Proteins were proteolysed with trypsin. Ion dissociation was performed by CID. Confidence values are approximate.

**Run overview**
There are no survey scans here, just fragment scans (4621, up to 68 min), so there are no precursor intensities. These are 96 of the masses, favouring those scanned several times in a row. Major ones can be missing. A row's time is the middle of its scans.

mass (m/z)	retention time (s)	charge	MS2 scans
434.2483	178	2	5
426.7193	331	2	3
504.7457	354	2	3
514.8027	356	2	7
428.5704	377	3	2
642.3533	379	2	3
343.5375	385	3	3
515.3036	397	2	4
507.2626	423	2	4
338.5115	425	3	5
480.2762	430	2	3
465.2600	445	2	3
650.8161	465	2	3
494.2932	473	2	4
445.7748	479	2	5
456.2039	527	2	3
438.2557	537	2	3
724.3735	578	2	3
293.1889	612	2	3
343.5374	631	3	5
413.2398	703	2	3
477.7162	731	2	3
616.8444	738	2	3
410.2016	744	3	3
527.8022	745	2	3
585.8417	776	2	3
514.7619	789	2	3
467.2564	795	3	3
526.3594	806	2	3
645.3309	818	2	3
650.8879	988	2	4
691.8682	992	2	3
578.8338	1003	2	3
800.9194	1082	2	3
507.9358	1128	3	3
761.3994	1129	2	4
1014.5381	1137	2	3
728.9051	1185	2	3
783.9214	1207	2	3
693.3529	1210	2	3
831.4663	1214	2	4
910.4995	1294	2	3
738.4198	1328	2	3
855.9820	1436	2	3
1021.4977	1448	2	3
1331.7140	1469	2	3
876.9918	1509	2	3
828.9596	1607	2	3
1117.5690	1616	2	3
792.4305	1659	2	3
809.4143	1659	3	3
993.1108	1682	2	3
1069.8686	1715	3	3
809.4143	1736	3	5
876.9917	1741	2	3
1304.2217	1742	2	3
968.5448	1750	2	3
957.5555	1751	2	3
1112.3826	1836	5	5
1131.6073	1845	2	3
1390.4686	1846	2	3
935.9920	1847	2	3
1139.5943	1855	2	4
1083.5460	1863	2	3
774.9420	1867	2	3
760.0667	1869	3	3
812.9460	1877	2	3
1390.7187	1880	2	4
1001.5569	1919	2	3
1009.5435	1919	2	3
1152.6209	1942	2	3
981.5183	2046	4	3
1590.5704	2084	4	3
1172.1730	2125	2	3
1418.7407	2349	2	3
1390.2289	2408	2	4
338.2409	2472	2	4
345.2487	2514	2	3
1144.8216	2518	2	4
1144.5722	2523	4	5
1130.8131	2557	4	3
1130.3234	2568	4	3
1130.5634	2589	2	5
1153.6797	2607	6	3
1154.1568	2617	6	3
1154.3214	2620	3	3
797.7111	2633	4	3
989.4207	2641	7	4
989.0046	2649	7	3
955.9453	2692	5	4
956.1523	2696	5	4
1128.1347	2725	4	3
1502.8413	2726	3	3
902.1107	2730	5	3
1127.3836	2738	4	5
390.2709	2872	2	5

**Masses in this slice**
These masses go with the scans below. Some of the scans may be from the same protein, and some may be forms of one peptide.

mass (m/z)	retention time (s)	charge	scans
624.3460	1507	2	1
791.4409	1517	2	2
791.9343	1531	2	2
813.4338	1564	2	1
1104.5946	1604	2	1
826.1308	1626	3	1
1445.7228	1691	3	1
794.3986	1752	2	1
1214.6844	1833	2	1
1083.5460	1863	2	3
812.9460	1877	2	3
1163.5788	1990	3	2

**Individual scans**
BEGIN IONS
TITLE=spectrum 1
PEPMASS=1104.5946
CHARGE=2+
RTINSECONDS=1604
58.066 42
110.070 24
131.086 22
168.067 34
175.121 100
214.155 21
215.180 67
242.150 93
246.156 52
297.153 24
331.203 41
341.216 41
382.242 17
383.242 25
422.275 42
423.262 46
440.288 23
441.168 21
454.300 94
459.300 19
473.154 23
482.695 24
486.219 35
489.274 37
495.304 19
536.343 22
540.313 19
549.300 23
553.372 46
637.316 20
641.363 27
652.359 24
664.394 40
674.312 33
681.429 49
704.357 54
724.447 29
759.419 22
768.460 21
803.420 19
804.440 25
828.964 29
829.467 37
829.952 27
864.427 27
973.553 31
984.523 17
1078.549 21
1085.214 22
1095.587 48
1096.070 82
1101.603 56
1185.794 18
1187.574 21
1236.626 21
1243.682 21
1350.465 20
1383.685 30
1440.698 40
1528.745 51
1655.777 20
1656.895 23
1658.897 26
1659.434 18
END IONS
Peaks accounted for:
175.121 y1+
246.156 y2+
704.357 y6+
803.420 y7+
1078.549 y9+
1236.626 y11+
1383.685 y12+
1440.698 y13+
1655.777 y16+
242.150 b2+
341.216 b3+
440.288 b4+
553.372 b5+
681.429 b7+
768.460 b8+
422.275 b4-H2O+
423.262 b4-NH3+
536.343 b5-NH3+
664.394 b7-NH3+
214.155 a2+
1095.587 precursor-H2O++
1096.070 precursor-NH3++
Suggested sequence: QLVVLGASGFTGQFVTEEVAR 90%
Protein: Saccharopine dehydrogenase-like oxidoreductase (SCCPDH, F6VHF2)

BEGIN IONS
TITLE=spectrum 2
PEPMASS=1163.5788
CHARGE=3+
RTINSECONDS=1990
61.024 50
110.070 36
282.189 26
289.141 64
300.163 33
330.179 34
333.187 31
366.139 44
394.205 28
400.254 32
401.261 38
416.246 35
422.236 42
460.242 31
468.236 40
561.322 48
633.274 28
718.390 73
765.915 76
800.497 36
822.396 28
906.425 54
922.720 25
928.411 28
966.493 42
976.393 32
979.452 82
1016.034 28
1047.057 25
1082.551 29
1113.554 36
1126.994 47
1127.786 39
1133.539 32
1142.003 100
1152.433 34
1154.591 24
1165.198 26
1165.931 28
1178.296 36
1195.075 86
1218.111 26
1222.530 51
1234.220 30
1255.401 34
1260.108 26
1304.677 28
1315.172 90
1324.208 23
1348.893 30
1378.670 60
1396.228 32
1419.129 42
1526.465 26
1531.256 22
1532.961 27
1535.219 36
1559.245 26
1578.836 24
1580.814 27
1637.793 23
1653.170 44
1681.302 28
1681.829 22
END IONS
Peaks accounted for: none made
Suggested sequence: none found

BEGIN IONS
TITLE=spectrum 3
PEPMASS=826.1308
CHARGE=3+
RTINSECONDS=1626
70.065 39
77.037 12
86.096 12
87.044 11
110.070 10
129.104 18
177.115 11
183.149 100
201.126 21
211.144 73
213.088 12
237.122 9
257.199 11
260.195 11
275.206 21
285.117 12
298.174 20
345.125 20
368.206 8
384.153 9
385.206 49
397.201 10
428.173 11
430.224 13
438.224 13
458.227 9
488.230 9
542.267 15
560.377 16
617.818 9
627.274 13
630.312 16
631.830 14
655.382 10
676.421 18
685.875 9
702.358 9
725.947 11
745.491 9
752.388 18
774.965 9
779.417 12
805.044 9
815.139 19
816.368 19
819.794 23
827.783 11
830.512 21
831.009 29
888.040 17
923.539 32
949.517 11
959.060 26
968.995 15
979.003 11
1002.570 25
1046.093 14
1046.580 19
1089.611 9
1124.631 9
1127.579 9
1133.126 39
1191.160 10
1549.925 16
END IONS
Peaks accounted for:
831.009 y15++
428.173 b4+
702.358 b13++
129.104 y1-H2O+
201.126 y2-NH3+
298.174 y3-NH3+
819.794 precursor-H2O+++
70.065 imm(P)
86.096 imm(L/I)
110.070 imm(H)
Suggested sequence: NEPSKTASLQHLPKSKPGIFPAK selected as M+1 35%
Protein: Fibrous sheath interacting protein 2 (FSIP2, A0A3Q2HE26), if the peptide is right

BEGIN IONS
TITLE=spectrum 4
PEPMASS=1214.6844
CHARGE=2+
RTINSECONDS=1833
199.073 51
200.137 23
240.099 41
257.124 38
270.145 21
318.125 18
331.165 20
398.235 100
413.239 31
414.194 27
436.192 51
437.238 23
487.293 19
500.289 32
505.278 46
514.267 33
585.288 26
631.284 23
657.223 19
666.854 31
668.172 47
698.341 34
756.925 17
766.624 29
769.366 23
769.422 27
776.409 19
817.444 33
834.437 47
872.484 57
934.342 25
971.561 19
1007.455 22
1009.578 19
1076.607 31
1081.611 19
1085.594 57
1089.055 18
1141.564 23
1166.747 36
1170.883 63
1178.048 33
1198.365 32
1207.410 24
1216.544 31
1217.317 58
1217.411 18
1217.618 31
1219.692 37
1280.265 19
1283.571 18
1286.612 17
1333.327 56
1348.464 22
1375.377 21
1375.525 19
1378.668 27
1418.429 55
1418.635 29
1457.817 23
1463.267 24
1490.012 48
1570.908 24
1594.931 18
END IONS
Peaks accounted for:
505.278 y4+
1457.817 y12+
1570.908 y13+
971.561 b9+
1085.594 b10+
Suggested sequence: ILGQEVAFININKELLQQVMK 60%

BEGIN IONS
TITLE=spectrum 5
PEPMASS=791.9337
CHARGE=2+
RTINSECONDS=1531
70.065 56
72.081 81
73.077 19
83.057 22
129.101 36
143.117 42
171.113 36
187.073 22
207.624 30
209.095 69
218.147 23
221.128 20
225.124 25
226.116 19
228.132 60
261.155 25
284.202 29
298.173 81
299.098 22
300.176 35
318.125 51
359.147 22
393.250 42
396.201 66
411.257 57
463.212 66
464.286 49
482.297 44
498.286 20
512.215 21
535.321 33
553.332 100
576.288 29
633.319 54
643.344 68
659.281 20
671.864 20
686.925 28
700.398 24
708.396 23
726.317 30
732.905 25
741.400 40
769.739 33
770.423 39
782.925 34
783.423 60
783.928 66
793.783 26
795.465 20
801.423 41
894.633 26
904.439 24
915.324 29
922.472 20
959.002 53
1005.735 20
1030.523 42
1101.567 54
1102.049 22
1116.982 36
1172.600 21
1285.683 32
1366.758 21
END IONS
Peaks accounted for:
261.155 y2+
463.212 y4+
576.288 y5+
633.319 y6+
1030.523 y9+
1101.567 y10+
1172.600 y11+
1285.683 y12+
643.344 y12++
741.400 y14++
298.173 b3+
411.257 b4+
482.297 b5+
553.332 b6+
700.398 b7+
129.101 y1-H2O+
1366.758 y13-H2O+
732.905 y14-NH3++
393.250 b4-H2O+
464.286 b5-H2O+
535.321 b6-H2O+
795.465 b8-H2O+
171.113 a2+
782.925 precursor-H2O++
783.423 precursor-NH3++
70.065 imm(P)
72.081 imm(V)
783.928 precursor-NH3++ isotope
Suggested sequence: TPVLAAFLHGISN[Deamidated]NK 55% / TPVLAAFLHGISNN[Deamidated]K 35%
The fragments leave the site open.

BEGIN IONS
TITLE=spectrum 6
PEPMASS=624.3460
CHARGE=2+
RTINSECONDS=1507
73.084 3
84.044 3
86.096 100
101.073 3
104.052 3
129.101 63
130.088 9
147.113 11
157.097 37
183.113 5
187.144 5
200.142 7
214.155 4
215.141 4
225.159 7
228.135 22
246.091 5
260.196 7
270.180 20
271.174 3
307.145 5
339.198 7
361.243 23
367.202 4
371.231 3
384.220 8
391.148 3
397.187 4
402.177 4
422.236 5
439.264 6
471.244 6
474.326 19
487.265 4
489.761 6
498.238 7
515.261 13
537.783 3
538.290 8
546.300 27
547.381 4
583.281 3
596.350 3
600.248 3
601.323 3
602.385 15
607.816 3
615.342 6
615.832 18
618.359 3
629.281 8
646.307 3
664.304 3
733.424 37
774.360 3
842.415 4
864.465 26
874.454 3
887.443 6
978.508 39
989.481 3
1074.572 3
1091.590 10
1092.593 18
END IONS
Peaks accounted for:
147.113 y1+
260.196 y2+
361.243 y3+
474.326 y4+
602.385 y5+
733.424 y6+
864.465 y7+
978.508 y8+
489.761 y8++
1091.590 y9+
546.300 y9++
157.097 b2+
270.180 b3+
384.220 b4+
515.261 b5+
646.307 b6+
774.360 b7+
887.443 b8+
130.088 y1-NH3+
1074.572 y9-NH3+
537.783 y9-NH3++
498.238 b5-NH3+
629.281 b6-NH3+
129.101 a2+
487.265 a5+
615.342 precursor-H2O++
615.832 precursor-NH3++
228.135 int. LN
246.091 int. NM
391.148 int. MMQ
84.044 imm(Q-NH3)
86.096 imm(L/I)
104.052 imm(M)
Suggested sequence: GVLNMMQITIK 99%

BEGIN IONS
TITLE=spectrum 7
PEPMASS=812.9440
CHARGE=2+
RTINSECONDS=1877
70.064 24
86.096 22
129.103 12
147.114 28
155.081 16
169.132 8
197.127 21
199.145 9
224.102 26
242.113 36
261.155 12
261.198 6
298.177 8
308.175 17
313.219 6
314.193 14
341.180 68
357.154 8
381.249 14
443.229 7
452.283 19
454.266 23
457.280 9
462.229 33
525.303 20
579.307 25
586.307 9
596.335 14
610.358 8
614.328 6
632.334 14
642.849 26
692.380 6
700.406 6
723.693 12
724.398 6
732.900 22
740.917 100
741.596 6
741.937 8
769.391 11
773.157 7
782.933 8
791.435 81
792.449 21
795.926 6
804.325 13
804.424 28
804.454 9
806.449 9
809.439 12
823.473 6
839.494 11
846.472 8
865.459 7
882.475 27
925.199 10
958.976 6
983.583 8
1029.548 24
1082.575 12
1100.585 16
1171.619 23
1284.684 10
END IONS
Peaks accounted for:
147.114 y1+
261.155 y2+
462.229 y4+
632.334 y6+
769.391 y7+
882.475 y8+
1029.548 y9+
1100.585 y10+
1171.619 y11+
586.307 y11++
1284.684 y12+
642.849 y12++
692.380 y13++
740.917 y14++
242.113 b2+
341.180 b3+
454.266 b4+
525.303 b5+
596.335 b6+
129.103 y1-H2O+
614.328 y6-H2O+
865.459 y8-NH3+
1082.575 y10-H2O+
224.102 b2-H2O+
804.424 precursor-NH3++
169.132 int. PV-CO
197.127 int. PV
381.249 int. PVLA
452.283 int. PVLAA
70.064 imm(P)
86.096 imm(L/I)
Suggested sequence: [Carbamyl]-TPVLAAFLHGISNNK 90%

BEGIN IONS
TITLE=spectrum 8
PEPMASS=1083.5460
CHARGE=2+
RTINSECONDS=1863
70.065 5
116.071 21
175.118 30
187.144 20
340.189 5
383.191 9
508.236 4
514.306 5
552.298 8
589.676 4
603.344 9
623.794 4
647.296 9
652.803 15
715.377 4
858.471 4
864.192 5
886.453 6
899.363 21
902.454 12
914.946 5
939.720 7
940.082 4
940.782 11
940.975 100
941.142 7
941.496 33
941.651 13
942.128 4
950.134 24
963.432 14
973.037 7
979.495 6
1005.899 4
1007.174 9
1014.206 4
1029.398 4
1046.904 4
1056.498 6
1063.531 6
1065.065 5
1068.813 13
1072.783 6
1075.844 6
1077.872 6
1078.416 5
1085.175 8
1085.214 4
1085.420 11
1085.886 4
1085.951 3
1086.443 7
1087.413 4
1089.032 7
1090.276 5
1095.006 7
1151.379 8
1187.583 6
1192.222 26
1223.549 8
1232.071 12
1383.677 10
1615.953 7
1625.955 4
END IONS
Peaks accounted for:
175.118 y1+
552.298 y4+
979.495 y8+
940.975 y17++
383.191 b4+
647.296 b6+
1187.583 b12+
70.065 imm(P)
Suggested sequence: VADPIEVGIAAEGLQEMFVR plus a sodium ion in place of a proton (+21.982 Da), site not determined 40%

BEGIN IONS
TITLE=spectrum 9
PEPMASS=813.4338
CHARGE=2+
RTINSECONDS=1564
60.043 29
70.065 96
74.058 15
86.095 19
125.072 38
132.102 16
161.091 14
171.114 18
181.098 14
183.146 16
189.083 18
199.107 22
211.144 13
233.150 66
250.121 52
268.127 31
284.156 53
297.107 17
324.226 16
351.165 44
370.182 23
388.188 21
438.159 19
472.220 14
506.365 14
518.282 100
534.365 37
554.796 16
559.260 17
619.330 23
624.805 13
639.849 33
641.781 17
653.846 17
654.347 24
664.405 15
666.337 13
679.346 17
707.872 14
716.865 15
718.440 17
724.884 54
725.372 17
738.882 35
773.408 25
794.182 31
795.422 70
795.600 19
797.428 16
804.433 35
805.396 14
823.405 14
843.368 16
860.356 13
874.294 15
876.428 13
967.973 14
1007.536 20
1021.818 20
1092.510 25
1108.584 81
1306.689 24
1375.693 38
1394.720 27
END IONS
Peaks accounted for:
132.102 y1+
233.150 y2+
518.282 y5+
619.330 y6+
1092.510 y11+
211.144 b2+
324.226 b3+
534.365 b5+
718.440 b7+
1007.536 b10+
1108.584 b11+
1306.689 b13+
1375.693 b14-H2O+
183.146 a2+
804.433 precursor-H2O++
70.065 imm(P)
86.095 imm(L/I)
Suggested sequence: LPLPLPSSSDTPTSTL 99%

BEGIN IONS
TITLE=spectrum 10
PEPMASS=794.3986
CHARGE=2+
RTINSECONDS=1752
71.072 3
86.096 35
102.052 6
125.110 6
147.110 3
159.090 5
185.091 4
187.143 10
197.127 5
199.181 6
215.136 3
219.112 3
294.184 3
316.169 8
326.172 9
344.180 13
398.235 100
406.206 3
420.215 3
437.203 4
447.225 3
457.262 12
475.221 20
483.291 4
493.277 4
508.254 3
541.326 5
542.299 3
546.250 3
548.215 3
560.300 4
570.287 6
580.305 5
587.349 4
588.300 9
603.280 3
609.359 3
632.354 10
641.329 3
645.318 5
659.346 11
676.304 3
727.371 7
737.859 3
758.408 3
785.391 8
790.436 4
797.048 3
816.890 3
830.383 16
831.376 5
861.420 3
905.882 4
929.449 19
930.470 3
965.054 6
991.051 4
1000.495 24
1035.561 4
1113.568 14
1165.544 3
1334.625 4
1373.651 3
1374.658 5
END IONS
Peaks accounted for:
147.110 y1+
294.184 y2+
493.277 y4+
580.305 y5+
727.371 y6+
830.383 y7+
929.449 y8+
1000.495 y9+
1113.568 y10+
1373.651 y12+
737.859 y13++
215.136 b2+
344.180 b3+
475.221 b4+
588.300 b5+
659.346 b6+
758.408 b7+
861.420 b8+
197.127 b2-H2O+
326.172 b3-H2O+
570.287 b5-H2O+
641.329 b6-H2O+
187.143 a2+
447.225 a4+
785.391 precursor-H2O++
219.112 int. AF
316.169 int. MIA
86.096 imm(L/I)
Suggested sequence: LTEMIAVCFSQAFK 99%

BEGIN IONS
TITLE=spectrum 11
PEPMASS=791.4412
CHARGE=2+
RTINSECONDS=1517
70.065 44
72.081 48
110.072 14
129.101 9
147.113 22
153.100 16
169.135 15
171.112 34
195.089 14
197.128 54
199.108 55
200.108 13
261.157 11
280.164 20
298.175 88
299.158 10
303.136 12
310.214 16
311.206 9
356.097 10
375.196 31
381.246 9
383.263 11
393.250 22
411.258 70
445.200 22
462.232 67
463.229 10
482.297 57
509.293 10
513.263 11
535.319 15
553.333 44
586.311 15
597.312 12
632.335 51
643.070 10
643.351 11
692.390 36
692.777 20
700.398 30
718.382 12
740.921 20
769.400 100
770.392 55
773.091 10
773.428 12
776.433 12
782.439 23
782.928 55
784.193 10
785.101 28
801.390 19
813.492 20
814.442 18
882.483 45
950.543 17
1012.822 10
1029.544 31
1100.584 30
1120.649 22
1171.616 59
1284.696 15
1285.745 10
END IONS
Relative to scan 7, the neutral mass is about 43.01 Da lighter. The peaks in common include that scan's y8+, y9+, y10+, y11+, y11++, y12+, y13++ and y14++. Shifted by that mass: scan 7's b2+ to 199.108, b3+ to 298.175, b4+ to 411.258, b5+ to 482.297, b6+ to 553.333.
Peaks accounted for:
147.113 y1+
261.157 y2+
375.196 y3+
462.232 y4+
632.335 y6+
769.400 y7+
882.483 y8+
1029.544 y9+
1100.584 y10+
1171.616 y11+
586.311 y11++
1284.696 y12+
692.390 y13++
740.921 y14++
199.108 b2+
298.175 b3+
411.258 b4+
482.297 b5+
553.333 b6+
700.398 b7+
813.492 b8+
950.543 b9+
1120.649 b11+
718.382 b14++
129.101 y1-H2O+
445.200 y4-NH3+
280.164 b3-H2O+
393.250 b4-H2O+
535.319 b6-H2O+
171.112 a2+
383.263 a4+
782.439 precursor-H2O++
782.928 precursor-NH3++
169.135 int. PV-CO
195.089 int. HG
197.128 int. PV
310.214 int. PVL
381.246 int. PVLA
70.065 imm(P)
72.081 imm(V)
110.072 imm(H)
Suggested sequence: TPVLAAFLHGISNNK 99%

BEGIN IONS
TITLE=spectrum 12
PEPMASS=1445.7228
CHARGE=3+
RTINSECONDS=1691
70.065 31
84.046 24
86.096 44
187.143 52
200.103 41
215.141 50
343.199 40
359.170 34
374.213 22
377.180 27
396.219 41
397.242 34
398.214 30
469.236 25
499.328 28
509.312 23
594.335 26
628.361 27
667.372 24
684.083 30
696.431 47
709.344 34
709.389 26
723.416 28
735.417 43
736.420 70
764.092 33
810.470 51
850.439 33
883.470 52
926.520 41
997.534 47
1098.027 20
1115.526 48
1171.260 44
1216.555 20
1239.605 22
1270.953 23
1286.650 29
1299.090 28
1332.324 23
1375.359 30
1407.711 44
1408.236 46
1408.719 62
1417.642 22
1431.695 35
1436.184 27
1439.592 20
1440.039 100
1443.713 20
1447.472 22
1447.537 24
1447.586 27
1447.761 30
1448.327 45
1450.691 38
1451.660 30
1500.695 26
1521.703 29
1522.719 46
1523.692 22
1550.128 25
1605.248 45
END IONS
Peaks accounted for:
735.417 y6+
850.439 y7+
1450.691 y13+
1521.703 y14+
1115.526 y21++
1216.555 y23++
1605.248 y29++
215.141 b2+
343.199 b3+
628.361 b6+
926.520 b9+
1407.711 b26++
396.219 b4-H2O+
509.312 b5-H2O+
667.372 b7-H2O+
187.143 a2+
1440.039 precursor-NH3+++
359.170 int. NLM
70.065 imm(P)
86.096 imm(L/I)
1522.719 y14+ isotope
Suggested sequence: LTQALTGQLSIPIKFEYSN[Deamidated]GHVGNLMAPDSVSDDGLNIYR 80% / LTQALTGQLSIPIKFEYSNGHVGN[Deamidated]LMAPDSVSDDGLNIYR 5%
The fragments leave the site open.

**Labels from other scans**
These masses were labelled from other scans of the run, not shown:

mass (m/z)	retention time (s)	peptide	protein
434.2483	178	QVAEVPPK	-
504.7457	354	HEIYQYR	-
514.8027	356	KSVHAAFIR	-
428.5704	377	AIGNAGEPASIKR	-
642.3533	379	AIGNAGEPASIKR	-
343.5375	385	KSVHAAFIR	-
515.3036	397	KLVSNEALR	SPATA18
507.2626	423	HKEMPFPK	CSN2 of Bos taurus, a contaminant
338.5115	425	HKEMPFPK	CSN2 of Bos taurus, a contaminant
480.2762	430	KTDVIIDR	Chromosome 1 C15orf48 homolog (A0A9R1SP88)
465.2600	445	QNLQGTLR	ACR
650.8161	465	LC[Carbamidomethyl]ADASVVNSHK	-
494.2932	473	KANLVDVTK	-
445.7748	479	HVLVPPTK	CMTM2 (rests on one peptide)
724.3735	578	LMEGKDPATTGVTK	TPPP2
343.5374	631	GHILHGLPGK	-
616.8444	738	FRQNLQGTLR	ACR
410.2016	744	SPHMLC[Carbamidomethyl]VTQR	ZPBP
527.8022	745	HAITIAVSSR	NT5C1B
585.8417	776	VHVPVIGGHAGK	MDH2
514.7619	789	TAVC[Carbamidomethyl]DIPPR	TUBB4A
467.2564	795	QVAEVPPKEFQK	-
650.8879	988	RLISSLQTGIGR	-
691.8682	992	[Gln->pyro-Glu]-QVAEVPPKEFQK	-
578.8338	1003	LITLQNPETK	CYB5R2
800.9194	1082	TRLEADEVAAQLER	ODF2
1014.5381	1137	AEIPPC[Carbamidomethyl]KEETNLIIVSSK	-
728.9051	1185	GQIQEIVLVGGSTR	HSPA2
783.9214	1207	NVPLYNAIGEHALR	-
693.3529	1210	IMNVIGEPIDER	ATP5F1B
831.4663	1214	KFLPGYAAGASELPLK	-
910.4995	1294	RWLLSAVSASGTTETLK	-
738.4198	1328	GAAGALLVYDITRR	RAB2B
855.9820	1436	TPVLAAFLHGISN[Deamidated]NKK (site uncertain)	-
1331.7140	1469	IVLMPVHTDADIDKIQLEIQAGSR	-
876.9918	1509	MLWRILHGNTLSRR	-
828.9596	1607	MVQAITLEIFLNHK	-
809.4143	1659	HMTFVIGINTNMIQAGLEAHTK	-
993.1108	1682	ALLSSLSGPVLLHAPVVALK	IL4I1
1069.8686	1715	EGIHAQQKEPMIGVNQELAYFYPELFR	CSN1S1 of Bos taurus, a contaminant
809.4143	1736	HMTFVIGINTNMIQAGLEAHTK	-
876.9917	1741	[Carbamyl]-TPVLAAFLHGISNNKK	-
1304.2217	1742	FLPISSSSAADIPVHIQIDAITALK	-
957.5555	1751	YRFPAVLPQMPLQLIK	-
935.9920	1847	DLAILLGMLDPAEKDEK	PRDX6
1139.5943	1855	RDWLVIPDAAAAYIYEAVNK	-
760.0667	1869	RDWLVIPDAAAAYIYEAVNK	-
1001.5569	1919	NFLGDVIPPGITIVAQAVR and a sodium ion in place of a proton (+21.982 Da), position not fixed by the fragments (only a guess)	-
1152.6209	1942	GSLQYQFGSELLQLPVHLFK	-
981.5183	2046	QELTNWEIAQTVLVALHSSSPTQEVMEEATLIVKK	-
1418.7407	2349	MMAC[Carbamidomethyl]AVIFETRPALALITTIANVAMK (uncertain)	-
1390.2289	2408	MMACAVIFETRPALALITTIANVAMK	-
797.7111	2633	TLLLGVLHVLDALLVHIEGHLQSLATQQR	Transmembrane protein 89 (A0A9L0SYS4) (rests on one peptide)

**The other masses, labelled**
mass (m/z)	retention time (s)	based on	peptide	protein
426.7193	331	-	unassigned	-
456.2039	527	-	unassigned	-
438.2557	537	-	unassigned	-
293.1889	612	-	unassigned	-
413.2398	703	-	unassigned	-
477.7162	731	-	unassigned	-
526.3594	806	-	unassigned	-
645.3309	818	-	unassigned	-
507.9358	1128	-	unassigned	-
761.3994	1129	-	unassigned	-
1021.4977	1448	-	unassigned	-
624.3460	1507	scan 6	GVLNMMQITIK	-
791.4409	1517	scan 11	TPVLAAFLHGISNNK	-
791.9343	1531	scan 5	TPVLAAFLHGISN[Deamidated]NK (site uncertain)	-
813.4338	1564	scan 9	LPLPLPSSSDTPTSTL	-
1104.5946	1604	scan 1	QLVVLGASGFTGQFVTEEVAR	SCCPDH
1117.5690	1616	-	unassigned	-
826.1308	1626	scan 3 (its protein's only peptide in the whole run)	NEPSKTASLQHLPKSKPGIFPAK selected as M+1 (only a guess)	FSIP2, if the peptide is right (rests on one peptide)
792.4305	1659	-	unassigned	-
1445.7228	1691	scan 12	LTQALTGQLSIPIKFEYSN[Deamidated]GHVGNLMAPDSVSDDGLNIYR (site uncertain)	-
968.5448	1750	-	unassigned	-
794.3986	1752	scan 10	LTEMIAVCFSQAFK	-
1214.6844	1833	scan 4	ILGQEVAFININKELLQQVMK (uncertain)	-
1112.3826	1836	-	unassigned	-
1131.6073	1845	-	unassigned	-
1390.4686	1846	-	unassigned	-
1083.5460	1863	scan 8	VADPIEVGIAAEGLQEMFVR, carrying a sodium ion in place of a proton (+21.982 Da) at an undetermined site (only a guess)	-
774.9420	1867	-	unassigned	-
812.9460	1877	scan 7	[Carbamyl]-TPVLAAFLHGISNNK	-
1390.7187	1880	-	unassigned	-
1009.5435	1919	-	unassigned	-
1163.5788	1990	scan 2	unassigned	-
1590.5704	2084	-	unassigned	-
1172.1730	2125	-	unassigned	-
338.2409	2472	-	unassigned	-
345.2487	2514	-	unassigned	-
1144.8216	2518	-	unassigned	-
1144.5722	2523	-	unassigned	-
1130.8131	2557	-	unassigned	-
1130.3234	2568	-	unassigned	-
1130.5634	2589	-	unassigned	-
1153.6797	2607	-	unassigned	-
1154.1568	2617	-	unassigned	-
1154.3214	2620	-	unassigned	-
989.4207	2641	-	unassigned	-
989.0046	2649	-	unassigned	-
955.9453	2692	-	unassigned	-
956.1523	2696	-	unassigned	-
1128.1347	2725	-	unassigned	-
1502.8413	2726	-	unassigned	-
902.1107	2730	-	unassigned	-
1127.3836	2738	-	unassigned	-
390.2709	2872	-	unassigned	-